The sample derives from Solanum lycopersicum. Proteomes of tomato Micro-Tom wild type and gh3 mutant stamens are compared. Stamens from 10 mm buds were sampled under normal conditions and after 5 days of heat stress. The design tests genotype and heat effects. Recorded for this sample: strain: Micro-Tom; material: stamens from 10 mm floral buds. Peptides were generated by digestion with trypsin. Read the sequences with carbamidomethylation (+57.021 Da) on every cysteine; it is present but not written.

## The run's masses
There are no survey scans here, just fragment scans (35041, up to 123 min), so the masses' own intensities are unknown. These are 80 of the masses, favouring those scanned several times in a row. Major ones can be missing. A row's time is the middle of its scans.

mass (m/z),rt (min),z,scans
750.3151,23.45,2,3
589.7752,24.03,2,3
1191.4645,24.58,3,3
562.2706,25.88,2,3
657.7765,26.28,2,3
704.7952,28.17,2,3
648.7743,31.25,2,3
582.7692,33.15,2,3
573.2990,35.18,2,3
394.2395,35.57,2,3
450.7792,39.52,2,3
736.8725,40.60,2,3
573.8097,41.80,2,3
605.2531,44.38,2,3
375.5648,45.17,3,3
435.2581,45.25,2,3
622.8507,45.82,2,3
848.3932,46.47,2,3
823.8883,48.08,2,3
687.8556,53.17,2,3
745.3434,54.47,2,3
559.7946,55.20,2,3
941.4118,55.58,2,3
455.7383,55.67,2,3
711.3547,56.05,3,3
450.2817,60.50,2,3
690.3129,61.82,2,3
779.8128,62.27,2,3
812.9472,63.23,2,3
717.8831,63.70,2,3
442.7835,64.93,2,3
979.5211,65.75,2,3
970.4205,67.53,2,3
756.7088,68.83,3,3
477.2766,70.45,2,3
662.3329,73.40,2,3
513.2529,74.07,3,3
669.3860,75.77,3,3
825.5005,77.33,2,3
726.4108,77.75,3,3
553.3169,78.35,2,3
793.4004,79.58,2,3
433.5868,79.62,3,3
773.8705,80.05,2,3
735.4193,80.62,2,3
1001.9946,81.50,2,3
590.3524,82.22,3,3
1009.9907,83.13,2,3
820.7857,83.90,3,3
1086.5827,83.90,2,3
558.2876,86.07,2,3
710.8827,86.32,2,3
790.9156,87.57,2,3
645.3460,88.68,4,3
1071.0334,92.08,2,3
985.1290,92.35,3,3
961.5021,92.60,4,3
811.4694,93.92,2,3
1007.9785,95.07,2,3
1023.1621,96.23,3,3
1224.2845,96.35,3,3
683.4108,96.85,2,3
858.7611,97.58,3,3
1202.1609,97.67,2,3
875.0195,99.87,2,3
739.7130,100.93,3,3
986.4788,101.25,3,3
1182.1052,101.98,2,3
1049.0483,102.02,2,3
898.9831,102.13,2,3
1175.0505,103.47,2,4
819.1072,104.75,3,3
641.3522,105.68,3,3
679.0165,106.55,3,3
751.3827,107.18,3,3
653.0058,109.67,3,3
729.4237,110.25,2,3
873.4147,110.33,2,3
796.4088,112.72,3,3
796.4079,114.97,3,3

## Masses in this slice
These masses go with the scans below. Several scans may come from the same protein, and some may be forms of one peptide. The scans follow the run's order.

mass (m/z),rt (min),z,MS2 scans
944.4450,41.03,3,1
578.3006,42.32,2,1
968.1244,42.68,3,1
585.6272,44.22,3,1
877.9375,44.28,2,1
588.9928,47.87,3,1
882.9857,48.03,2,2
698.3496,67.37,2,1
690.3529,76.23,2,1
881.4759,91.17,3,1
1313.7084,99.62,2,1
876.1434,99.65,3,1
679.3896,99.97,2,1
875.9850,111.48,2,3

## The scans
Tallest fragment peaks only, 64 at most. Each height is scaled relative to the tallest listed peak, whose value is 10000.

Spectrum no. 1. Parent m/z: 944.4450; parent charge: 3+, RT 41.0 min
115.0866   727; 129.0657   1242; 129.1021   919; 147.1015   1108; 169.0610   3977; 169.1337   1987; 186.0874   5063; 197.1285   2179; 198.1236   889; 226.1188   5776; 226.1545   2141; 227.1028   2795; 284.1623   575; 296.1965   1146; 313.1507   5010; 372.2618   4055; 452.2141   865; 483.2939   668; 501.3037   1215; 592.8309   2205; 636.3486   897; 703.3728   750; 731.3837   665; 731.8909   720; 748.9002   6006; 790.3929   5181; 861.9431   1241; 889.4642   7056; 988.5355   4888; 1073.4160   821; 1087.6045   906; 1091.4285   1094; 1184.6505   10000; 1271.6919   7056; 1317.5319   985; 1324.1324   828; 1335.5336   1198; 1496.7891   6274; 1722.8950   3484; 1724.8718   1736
Ions assigned: 372.2618 is y3, 501.3037 is y4, 703.3728 is y6, 790.3929 is y7, 889.4642 is y8, 988.5355 is y9, 1087.6045 is y10, 1184.6505 is y11, 592.8309 is y11++, 1271.6919 is y12, 636.3486 is y12++, 1496.7891 is y14, 748.9002 is y14++, 1722.8950 is y16, 861.9431 is y16++, 186.0874 is b2, 1335.5336 is b15, 129.1021 is y1-H2O, 483.2939 is y4-H2O, 169.0610 is b2-NH3, 1091.4285 is b13-H2O, 1317.5319 is b15-H2O, 169.1337 is int. PV-CO, 197.1285 is int. PV, 198.1236 is int. PQ-CO, 226.1188 is int. PQ, 226.1545 is int. PK, 227.1028 is int. PE, 284.1623 is int. SPV, 296.1965 is int. PVV, 313.1507 is int. PQS, 452.2141 is int. PEPQ
Best hit: GQSGGSSSGSESTPEPQSPVVVSSDEPKK, 90%
From: Dihydrolipoamide acetyltransferase component of pyruvate dehydrogenase complex (LOC101257857, A0A3Q7GDJ7)

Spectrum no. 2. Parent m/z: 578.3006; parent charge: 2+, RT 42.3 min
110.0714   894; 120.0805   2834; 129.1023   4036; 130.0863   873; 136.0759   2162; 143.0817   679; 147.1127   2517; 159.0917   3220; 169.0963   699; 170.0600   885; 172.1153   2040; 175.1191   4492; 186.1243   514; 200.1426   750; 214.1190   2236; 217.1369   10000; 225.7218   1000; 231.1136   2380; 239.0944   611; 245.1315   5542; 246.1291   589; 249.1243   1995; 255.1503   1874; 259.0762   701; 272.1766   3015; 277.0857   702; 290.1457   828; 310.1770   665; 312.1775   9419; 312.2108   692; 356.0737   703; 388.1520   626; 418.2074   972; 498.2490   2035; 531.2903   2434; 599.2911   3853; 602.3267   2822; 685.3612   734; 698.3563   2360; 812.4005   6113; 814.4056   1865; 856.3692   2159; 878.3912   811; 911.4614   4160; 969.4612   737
Ions assigned: 175.1191 is y1, 312.1775 is y2, 599.2911 is y5, 698.3563 is y6, 812.4005 is y7, 911.4614 is y8, 245.1315 is b2, 217.1369 is a2, 186.1243 is int. VN-CO, 214.1190 is int. VN, 110.0714 is immonium H
Best hit: MLVNVTADHR, 99%
From: Dihydrolipoamide acetyltransferase component of pyruvate dehydrogenase complex (LOC101257857, A0A3Q7GDJ7)

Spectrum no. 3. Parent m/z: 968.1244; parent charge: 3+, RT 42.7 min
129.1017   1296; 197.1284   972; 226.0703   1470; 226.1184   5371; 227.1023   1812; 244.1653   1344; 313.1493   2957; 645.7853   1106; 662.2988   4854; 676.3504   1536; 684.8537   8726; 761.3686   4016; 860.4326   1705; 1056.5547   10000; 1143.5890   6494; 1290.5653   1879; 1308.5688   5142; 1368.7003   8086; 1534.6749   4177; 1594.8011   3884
Ions assigned: 244.1653 is y2, 662.2988 is y6, 761.3686 is y7, 860.4326 is y8, 1056.5547 is y10, 1143.5890 is y11, 1368.7003 is y13, 684.8537 is y13++, 1594.8011 is y15, 1308.5688 is b15, 1534.6749 is b17, 129.1017 is y1-H2O, 1290.5653 is b15-H2O, 645.7853 is b15-H2O++, 197.1284 is int. PV, 226.1184 is int. PQ, 227.1023 is int. PE, 313.1493 is int. PQS
Best hit: AKGQSGGSSSGSESTPEPQSPVVVSSDEPK, 90%
From: Dihydrolipoamide acetyltransferase component of pyruvate dehydrogenase complex (LOC101257857, A0A3Q7GDJ7)

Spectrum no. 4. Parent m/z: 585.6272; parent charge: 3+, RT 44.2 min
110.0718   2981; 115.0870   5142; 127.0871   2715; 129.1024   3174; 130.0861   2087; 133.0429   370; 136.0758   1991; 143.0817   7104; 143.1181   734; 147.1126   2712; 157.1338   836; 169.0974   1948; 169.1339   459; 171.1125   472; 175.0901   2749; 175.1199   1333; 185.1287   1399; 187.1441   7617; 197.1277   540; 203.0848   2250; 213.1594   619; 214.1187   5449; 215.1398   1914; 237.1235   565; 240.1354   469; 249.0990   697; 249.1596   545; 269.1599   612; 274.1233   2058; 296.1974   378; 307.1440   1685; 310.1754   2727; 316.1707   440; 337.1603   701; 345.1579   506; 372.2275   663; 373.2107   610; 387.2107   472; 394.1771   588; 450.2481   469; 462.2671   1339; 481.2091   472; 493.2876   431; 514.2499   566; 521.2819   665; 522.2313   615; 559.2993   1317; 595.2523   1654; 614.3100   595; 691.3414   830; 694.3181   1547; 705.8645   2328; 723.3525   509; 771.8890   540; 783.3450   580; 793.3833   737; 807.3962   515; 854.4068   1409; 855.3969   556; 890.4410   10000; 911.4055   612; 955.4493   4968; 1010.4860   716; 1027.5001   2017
Ions assigned: 147.1126 is y1, 307.1440 is y2, 394.1771 is y3, 481.2091 is y4, 595.2523 is y5, 694.3181 is y6, 793.3833 is y7, 890.4410 is y8, 1027.5001 is y9, 514.2499 is y9++, 705.8645 is y13++, 143.0817 is b2, 214.1187 is b3, 345.1579 is b4, 129.1024 is y1-H2O, 130.0861 is y1-NH3, 1010.4860 is y9-NH3, 115.0870 is a2, 157.1338 is int. AL-CO, 169.1339 is int. PV-CO, 175.0901 is int. AM-CO, 185.1287 is int. AL, 197.1277 is int. PV, 203.0848 is int. AM, 274.1233 is int. AAM, 296.1974 is int. PVV, 316.1707 is int. MAL, 337.1603 is int. AQH, 450.2481 is int. LAQH, 110.0718 is immonium H, 133.0429 is immonium C(cam)
Best hit: AAAMALAQHPVVNSSCK, 99%
From: Dihydrolipoamide acetyltransferase component of pyruvate dehydrogenase complex (LOC101257857, A0A3Q7GDJ7)

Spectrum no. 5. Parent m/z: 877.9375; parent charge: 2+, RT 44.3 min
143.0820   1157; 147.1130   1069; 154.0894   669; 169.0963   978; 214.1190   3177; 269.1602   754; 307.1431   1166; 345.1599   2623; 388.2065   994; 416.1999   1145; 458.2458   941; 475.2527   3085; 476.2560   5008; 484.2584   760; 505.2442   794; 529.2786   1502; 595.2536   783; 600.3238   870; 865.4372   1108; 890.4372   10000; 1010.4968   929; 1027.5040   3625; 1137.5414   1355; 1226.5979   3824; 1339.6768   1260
Same neutral mass as scan 4, in a different charge state and at about the same time. Recurring here: scan 4's b2, b3, b4, y1, y2, y5, y8 and y9.
Ions assigned: 147.1130 is y1, 307.1431 is y2, 595.2536 is y5, 890.4372 is y8, 1027.5040 is y9, 1226.5979 is y11, 1339.6768 is y12, 143.0820 is b2, 214.1190 is b3, 345.1599 is b4, 416.1999 is b5, 529.2786 is b6, 600.3238 is b7, 865.4372 is b9, 505.2442 is y9-H2O++, 1137.5414 is y10-H2O
Best hit: AAAMALAQHPVVNSSCK, 99%
From: Dihydrolipoamide acetyltransferase component of pyruvate dehydrogenase complex (LOC101257857, A0A3Q7GDJ7)

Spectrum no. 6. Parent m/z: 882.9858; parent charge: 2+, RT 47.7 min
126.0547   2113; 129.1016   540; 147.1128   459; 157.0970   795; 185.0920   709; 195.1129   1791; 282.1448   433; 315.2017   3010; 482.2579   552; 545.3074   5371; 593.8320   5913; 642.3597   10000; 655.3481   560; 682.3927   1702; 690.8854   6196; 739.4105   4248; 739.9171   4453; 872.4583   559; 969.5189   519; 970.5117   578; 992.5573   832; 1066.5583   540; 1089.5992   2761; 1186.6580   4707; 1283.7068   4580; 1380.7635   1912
Ions assigned: 147.1128 is y1, 315.2017 is y3, 682.3927 is y8, 992.5573 is y12, 1089.5992 is y13, 545.3074 is y13++, 1186.6580 is y14, 593.8320 is y14++, 1283.7068 is y15, 642.3597 is y15++, 1380.7635 is y16, 690.8854 is y16++, 739.4105 is y17++, 482.2579 is b5, 129.1016 is y1-H2O, 157.0970 is int. SP-CO, 185.0920 is int. SP, 195.1129 is int. PP, 282.1448 is int. SPP, 739.9171 is y17++ isotope
Best hit: SISPPPPPPAAAPAAGAPAK, 90%
From: Dihydrolipoamide acetyltransferase component of pyruvate dehydrogenase complex (LOC101257857, A0A3Q7GDJ7)

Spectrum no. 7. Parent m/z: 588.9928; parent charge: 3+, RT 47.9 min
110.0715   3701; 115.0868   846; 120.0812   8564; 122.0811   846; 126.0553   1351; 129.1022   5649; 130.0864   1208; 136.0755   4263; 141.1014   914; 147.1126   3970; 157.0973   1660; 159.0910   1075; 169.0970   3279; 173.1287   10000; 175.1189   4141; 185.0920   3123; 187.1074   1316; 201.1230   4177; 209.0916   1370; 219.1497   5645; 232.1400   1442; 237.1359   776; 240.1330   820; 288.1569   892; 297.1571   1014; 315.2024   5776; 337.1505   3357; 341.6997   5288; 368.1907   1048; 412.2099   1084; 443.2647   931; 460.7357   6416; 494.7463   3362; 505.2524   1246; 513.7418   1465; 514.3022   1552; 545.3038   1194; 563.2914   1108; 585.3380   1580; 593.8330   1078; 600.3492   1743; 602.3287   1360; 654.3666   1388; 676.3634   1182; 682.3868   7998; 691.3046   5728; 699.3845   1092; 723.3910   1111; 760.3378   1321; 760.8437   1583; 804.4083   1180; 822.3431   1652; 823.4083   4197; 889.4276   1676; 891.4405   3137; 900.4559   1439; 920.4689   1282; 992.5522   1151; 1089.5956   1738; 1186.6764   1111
Same neutral mass as scan 6, at another charge and at about the same time. Recurring here: that scan's y1, y3, y8, y12, y13, y13++, y14 and y14++.
Ions assigned: 147.1126 is y1, 315.2024 is y3, 443.2647 is y5, 514.3022 is y6, 585.3380 is y7, 682.3868 is y8, 341.6997 is y8++, 992.5522 is y12, 1089.5956 is y13, 545.3038 is y13++, 1186.6764 is y14, 593.8330 is y14++, 201.1230 is b2, 288.1569 is b3, 676.3634 is b7, 129.1022 is y1-H2O, 130.0864 is y1-NH3, 173.1287 is a2, 240.1330 is int. PAA, 297.1571 is int. PAAG, 368.1907 is int. PAAGA
Best hit: SISPPPPPPAAAPAAGAPAK, 99%
From: Dihydrolipoamide acetyltransferase component of pyruvate dehydrogenase complex (LOC101257857, A0A3Q7GDJ7)

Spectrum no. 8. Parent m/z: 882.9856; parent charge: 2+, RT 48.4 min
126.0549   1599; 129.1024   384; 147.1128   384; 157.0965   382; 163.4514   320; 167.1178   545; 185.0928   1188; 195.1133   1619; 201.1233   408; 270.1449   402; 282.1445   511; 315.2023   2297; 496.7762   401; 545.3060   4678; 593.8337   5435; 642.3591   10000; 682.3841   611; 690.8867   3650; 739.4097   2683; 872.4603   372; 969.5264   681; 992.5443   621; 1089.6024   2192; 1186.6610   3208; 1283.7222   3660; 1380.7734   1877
The same neutral mass as scan 7, at another charge. The peaks in common include scan 7's y1, y3, y8, y12, y13, y13++, y14 and y14++.
Ions assigned: 147.1128 is y1, 315.2023 is y3, 682.3841 is y8, 992.5443 is y12, 496.7762 is y12++, 1089.6024 is y13, 545.3060 is y13++, 1186.6610 is y14, 593.8337 is y14++, 1283.7222 is y15, 642.3591 is y15++, 1380.7734 is y16, 690.8867 is y16++, 739.4097 is y17++, 201.1233 is b2, 129.1024 is y1-H2O, 270.1449 is b3-H2O, 157.0965 is int. SP-CO, 167.1178 is int. PP-CO, 185.0928 is int. SP, 195.1133 is int. PP, 282.1445 is int. SPP
Best hit: SISPPPPPPAAAPAAGAPAK, 99%
From: Dihydrolipoamide acetyltransferase component of pyruvate dehydrogenase complex (LOC101257857, A0A3Q7GDJ7)

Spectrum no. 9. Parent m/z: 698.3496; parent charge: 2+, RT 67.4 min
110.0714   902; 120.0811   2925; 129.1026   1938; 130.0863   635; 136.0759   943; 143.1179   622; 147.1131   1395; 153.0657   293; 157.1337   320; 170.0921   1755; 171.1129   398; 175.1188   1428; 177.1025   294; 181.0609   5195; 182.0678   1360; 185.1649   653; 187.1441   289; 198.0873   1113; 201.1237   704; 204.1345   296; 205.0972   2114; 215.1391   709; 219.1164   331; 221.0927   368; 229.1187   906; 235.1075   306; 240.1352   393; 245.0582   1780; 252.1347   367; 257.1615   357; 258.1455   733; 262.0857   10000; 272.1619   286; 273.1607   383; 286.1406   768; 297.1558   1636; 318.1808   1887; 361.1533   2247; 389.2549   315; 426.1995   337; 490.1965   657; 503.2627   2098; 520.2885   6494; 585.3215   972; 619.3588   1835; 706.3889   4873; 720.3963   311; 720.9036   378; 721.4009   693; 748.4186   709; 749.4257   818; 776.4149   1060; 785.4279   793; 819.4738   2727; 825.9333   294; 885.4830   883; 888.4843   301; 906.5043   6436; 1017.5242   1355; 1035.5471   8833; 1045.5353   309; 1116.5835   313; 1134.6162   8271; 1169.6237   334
Ions assigned: 175.1188 is y1, 520.2885 is y4, 619.3588 is y5, 706.3889 is y6, 819.4738 is y7, 906.5043 is y8, 1035.5471 is y9, 1134.6162 is y10, 262.0857 is b2, 361.1533 is b3, 490.1965 is b4, 503.2627 is y4-NH3, 198.0873 is b2-CH4SO, 245.0582 is b2-NH3, 297.1558 is b3-CH4SO, 426.1995 is b4-CH4SO, 201.1237 is int. SL, 229.1187 is int. VE, 120.0811 is immonium F
Best hit: NM(+15.99)VESLSVPTFR, 99%
From: Dihydrolipoamide acetyltransferase component of pyruvate dehydrogenase complex (LOC101257857, A0A3Q7GDJ7)

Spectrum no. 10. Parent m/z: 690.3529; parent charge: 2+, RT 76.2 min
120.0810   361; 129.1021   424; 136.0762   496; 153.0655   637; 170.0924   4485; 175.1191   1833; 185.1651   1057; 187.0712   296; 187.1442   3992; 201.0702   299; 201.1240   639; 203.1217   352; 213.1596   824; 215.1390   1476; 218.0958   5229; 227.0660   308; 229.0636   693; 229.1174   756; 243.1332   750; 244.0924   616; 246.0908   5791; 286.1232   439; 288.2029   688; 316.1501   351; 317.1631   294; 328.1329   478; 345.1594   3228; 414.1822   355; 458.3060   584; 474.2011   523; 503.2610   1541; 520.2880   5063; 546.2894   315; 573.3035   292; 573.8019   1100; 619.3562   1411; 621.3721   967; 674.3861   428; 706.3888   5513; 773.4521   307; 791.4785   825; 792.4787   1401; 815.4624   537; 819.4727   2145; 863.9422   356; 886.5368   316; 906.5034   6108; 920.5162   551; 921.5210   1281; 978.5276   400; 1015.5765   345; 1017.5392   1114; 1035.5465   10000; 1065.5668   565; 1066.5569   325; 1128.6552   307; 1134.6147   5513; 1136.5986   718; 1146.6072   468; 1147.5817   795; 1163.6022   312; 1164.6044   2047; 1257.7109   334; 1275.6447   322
Compared with scan 9, this peptide measures about 15.99 Da lighter. Recurring here: scan 9's y1, y4, y5, y6, y7, y8, y9 and y10. Moved by the same mass: that scan's b2 to 246.0908, b3 to 345.1594, b4 to 474.2011.
Ions assigned: 175.1191 is y1, 520.2880 is y4, 619.3562 is y5, 706.3888 is y6, 819.4727 is y7, 906.5034 is y8, 1035.5465 is y9, 1134.6147 is y10, 246.0908 is b2, 345.1594 is b3, 474.2011 is b4, 503.2610 is y4-NH3, 1017.5392 is y9-H2O, 229.0636 is b2-NH3, 328.1329 is b3-NH3, 218.0958 is a2, 317.1631 is a3, 201.1240 is int. SL, 229.1174 is int. VE, 316.1501 is int. VES, 120.0810 is immonium F
Best hit: NMVESLSVPTFR, 99%
From: Dihydrolipoamide acetyltransferase component of pyruvate dehydrogenase complex (LOC101257857, A0A3Q7GDJ7)

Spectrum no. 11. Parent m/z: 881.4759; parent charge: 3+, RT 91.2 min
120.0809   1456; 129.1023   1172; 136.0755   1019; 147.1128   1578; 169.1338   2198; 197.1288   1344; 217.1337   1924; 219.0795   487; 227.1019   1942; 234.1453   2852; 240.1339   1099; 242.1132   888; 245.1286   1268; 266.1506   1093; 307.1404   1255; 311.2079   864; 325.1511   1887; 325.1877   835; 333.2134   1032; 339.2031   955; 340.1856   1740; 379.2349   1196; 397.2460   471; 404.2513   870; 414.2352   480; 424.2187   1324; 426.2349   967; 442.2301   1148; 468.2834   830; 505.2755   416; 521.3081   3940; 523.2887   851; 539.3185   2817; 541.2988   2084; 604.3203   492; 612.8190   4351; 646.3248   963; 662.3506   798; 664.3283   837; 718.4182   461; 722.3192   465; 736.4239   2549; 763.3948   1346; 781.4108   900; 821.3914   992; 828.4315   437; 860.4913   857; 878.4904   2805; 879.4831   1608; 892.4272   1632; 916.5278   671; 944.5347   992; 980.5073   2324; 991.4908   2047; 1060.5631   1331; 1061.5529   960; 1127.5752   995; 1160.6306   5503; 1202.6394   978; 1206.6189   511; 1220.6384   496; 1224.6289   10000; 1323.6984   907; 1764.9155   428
Ions assigned: 147.1128 is y1, 234.1453 is y2, 333.2134 is y3, 404.2513 is y4, 980.5073 is y9, 1127.5752 is y10, 1224.6289 is y11, 612.8190 is y11++, 1323.6984 is y12, 662.3506 is y12++, 1764.9155 is y17, 240.1339 is b3, 339.2031 is b4, 426.2349 is b5, 539.3185 is b6, 878.4904 is b9, 129.1023 is y1-H2O, 1160.6306 is y11-CH4SO, 1206.6189 is y11-H2O, 521.3081 is b6-H2O, 860.4913 is b9-H2O, 1202.6394 is b13-H2O, 311.2079 is a4, 169.1338 is int. PV-CO, 197.1288 is int. PV, 217.1337 is int. PF-CO, 227.1019 is int. PE, 242.1132 is int. PGS, 245.1286 is int. PF, 340.1856 is int. LPE, 397.2460 is int. PVSL, 442.2301 is int. PGSTV, 541.2988 is int. PGSTVV, 722.3192 is int. PFTTM(+15.99)Q, 120.0809 is immonium F
Best hit: AAPVSLPEIPGSTVVPFTTM(+15.99)QVAVSK, 99%
From: Dihydrolipoamide acetyltransferase component of pyruvate dehydrogenase complex (LOC101257857, A0A3Q7GDJ7)

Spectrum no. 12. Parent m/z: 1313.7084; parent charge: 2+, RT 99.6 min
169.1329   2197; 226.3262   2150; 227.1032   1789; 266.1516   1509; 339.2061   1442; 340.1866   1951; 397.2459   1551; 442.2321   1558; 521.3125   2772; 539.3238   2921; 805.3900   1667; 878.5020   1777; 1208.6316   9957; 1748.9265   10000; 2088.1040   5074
Against scan 11, this peptide measures about 16.00 Da lighter. Recurring here: scan 11's b4, b6 and b9. Shifted by that mass: scan 11's y11 to 1208.6316, y17 to 1748.9265.
Ions assigned: 1208.6316 is y11, 1748.9265 is y17, 2088.1040 is y20, 339.2061 is b4, 539.3238 is b6, 878.5020 is b9, 521.3125 is b6-H2O, 227.1032 is int. PE, 340.1866 is int. LPE, 397.2459 is int. PVSL, 442.2321 is int. PGSTV
Best hit: AAPVSLPEIPGSTVVPFTTMQVAVSK, 60%
From: Dihydrolipoamide acetyltransferase component of pyruvate dehydrogenase complex (LOC101257857, A0A3Q7GDJ7), if the peptide is right

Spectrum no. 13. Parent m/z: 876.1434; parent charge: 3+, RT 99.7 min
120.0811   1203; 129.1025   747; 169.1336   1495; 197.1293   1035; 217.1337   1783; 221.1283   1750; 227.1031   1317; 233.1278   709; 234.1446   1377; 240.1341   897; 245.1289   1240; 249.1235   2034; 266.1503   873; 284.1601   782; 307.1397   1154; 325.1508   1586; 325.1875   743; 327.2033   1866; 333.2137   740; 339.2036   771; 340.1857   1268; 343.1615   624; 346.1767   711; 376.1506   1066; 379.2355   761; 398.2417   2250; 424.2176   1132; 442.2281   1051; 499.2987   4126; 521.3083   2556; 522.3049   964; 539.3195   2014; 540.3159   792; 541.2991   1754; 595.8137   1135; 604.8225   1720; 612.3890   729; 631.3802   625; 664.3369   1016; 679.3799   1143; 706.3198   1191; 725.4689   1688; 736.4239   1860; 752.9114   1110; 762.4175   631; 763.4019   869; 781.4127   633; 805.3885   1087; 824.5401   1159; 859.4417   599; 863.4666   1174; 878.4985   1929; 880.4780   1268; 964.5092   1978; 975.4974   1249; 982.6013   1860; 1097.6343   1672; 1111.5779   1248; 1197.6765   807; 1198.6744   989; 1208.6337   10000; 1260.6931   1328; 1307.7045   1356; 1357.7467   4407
Against scan 11, the neutral mass is about 16.00 Da lighter. Shared peaks include scan 11's b3, b4, b6, b9, y2 and y3. Shifted by that mass, divided by the ion's charge: scan 11's y9 to 964.5092, y10 to 1111.5779, y11 to 1208.6337, y11++ to 604.8225, y12 to 1307.7045.
Ions assigned: 234.1446 is y2, 333.2137 is y3, 631.3802 is y6, 762.4175 is y7, 863.4666 is y8, 964.5092 is y9, 1111.5779 is y10, 1208.6337 is y11, 604.8225 is y11++, 1307.7045 is y12, 240.1341 is b3, 339.2036 is b4, 539.3195 is b6, 878.4985 is b9, 129.1025 is y1-H2O, 595.8137 is y11-H2O++, 521.3083 is b6-H2O, 266.1503 is int. PVS-H2O, 284.1601 is int. PVS, 340.1857 is int. LPE, 343.1615 is int. PGST, 346.1767 is int. PFT, 398.2417 is int. QVAV, 442.2281 is int. PGSTV, 541.2991 is int. PGSTVV, 706.3198 is int. PFTTMQ, 120.0811 is immonium F
Best hit: AAPVSLPEIPGSTVVPFTTMQVAVSK, 99%
From: Dihydrolipoamide acetyltransferase component of pyruvate dehydrogenase complex (LOC101257857, A0A3Q7GDJ7)

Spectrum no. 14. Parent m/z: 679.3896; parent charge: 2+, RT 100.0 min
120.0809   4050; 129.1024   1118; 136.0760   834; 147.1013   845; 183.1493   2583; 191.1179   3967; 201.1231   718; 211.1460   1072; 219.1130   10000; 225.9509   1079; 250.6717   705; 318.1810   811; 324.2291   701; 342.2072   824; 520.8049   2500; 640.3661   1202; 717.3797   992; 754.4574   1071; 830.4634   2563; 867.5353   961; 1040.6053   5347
Ions assigned: 717.3797 is y6, 830.4634 is y7, 1040.6053 is y9, 520.8049 is y9++, 219.1130 is b2, 318.1810 is b3, 129.1024 is y1-H2O, 191.1179 is a2, 183.1493 is int. PL-CO, 211.1460 is int. PL, 324.2291 is int. PLL, 120.0809 is immonium F
Best hit: FAVPLLDLDLNK, 90%
From: BRISC and BRCA1-A complex member 2 (LOC101264320, A0A3Q7G848)

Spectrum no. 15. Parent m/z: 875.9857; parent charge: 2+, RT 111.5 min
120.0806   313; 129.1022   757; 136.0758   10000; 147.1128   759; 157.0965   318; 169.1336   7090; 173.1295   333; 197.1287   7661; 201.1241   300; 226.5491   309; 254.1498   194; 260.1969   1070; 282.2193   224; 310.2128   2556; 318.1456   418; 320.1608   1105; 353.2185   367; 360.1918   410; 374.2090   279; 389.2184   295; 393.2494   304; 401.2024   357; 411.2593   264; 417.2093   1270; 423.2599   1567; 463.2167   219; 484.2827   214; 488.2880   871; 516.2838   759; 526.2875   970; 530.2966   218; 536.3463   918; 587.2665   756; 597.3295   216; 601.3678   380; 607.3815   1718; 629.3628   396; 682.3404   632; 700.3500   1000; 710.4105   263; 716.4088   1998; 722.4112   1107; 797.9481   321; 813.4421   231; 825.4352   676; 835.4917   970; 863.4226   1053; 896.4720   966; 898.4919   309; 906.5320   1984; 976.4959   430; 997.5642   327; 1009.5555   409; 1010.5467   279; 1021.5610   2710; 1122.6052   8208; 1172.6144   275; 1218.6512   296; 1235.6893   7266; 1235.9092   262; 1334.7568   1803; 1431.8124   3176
Ions assigned: 147.1128 is y1, 260.1969 is y2, 423.2599 is y3, 536.3463 is y4, 607.3815 is y5, 722.4112 is y6, 835.4917 is y7, 906.5320 is y8, 1021.5610 is y9, 1122.6052 is y10, 1235.6893 is y11, 1334.7568 is y12, 1431.8124 is y13, 716.4088 is y13++, 797.9481 is y14++, 157.0965 is b2, 320.1608 is b3, 417.2093 is b4, 516.2838 is b5, 629.3628 is b6, 1218.6512 is y11-NH3, 129.1022 is a2, 389.2184 is a4, 488.2880 is a5, 601.3678 is a6, 169.1336 is int. PV-CO, 197.1287 is int. PV, 310.2128 is int. PVI, 318.1456 is int. GYP, 360.1918 is int. YPV, 401.2024 is int. ITDA, 411.2593 is int. PVIT, 463.2167 is int. DALY, 526.2875 is int. PVITD, 136.0758 is immonium Y
Best hit: VGYPVITDALDALYLK, 99%
From: Dihydrolipoamide acetyltransferase component of pyruvate dehydrogenase complex (LOC101257857, A0A3Q7GDJ7)

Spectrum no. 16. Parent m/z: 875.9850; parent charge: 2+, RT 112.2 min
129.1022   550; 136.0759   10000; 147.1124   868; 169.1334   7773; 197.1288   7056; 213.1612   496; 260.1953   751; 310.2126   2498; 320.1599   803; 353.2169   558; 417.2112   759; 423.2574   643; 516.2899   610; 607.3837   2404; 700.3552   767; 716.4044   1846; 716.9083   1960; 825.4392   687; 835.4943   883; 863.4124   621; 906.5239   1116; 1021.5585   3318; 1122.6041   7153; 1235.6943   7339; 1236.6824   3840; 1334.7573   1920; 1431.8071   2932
The same precursor as scan 15. The peaks in common include that scan's y7, y8, y9, y10, y11, y12, y13 and y13++.
Ions assigned: 147.1124 is y1, 260.1953 is y2, 423.2574 is y3, 607.3837 is y5, 835.4943 is y7, 906.5239 is y8, 1021.5585 is y9, 1122.6041 is y10, 1235.6943 is y11, 1334.7573 is y12, 1431.8071 is y13, 716.4044 is y13++, 320.1599 is b3, 417.2112 is b4, 516.2899 is b5, 129.1022 is a2, 169.1334 is int. PV-CO, 197.1288 is int. PV, 213.1612 is int. VI, 310.2126 is int. PVI, 136.0759 is immonium Y, 716.9083 is y13++ isotope
Best hit: VGYPVITDALDALYLK, 99%
From: Dihydrolipoamide acetyltransferase component of pyruvate dehydrogenase complex (LOC101257857, A0A3Q7GDJ7)

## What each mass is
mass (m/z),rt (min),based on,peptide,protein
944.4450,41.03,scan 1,GQSGGSSSGSESTPEPQSPVVVSSDEPKK,Dihydrolipoamide acetyltransferase component of pyruvate dehydrogenase complex (A0A3Q7GDJ7)
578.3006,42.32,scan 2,MLVNVTADHR,Dihydrolipoamide acetyltransferase component of pyruvate dehydrogenase complex (A0A3Q7GDJ7)
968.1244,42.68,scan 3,AKGQSGGSSSGSESTPEPQSPVVVSSDEPK,Dihydrolipoamide acetyltransferase component of pyruvate dehydrogenase complex (A0A3Q7GDJ7)
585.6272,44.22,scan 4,AAAMALAQHPVVNSSCK,Dihydrolipoamide acetyltransferase component of pyruvate dehydrogenase complex (A0A3Q7GDJ7)
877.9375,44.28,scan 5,AAAMALAQHPVVNSSCK,Dihydrolipoamide acetyltransferase component of pyruvate dehydrogenase complex (A0A3Q7GDJ7)
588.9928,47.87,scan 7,SISPPPPPPAAAPAAGAPAK,Dihydrolipoamide acetyltransferase component of pyruvate dehydrogenase complex (A0A3Q7GDJ7)
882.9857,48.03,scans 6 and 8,SISPPPPPPAAAPAAGAPAK,Dihydrolipoamide acetyltransferase component of pyruvate dehydrogenase complex (A0A3Q7GDJ7)
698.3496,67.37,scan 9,NM(+15.99)VESLSVPTFR,Dihydrolipoamide acetyltransferase component of pyruvate dehydrogenase complex (A0A3Q7GDJ7)
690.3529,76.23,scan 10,NMVESLSVPTFR,Dihydrolipoamide acetyltransferase component of pyruvate dehydrogenase complex (A0A3Q7GDJ7)
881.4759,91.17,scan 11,AAPVSLPEIPGSTVVPFTTM(+15.99)QVAVSK,Dihydrolipoamide acetyltransferase component of pyruvate dehydrogenase complex (A0A3Q7GDJ7)
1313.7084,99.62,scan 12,AAPVSLPEIPGSTVVPFTTMQVAVSK (uncertain),"Dihydrolipoamide acetyltransferase component of pyruvate dehydrogenase complex (A0A3Q7GDJ7), if the peptide is right"
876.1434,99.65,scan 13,AAPVSLPEIPGSTVVPFTTMQVAVSK,Dihydrolipoamide acetyltransferase component of pyruvate dehydrogenase complex (A0A3Q7GDJ7)
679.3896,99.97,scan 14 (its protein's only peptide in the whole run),FAVPLLDLDLNK,BRISC and BRCA1-A complex member 2 (A0A3Q7G848) (rests on one peptide)
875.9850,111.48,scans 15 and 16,VGYPVITDALDALYLK,Dihydrolipoamide acetyltransferase component of pyruvate dehydrogenase complex (A0A3Q7GDJ7)

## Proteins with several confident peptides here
- Scans 1, 2, 3, 4, 5, 6, 7, 8, 9, 10, 11, 13, 15 and 16: 8 peptides of Dihydrolipoamide acetyltransferase component of pyruvate dehydrogenase complex (LOC101257857, A0A3Q7GDJ7). These scans cover residues 129-159, 207-280, 295-311 and 424-433 of its 459 residues. Scan 12 may belong here too.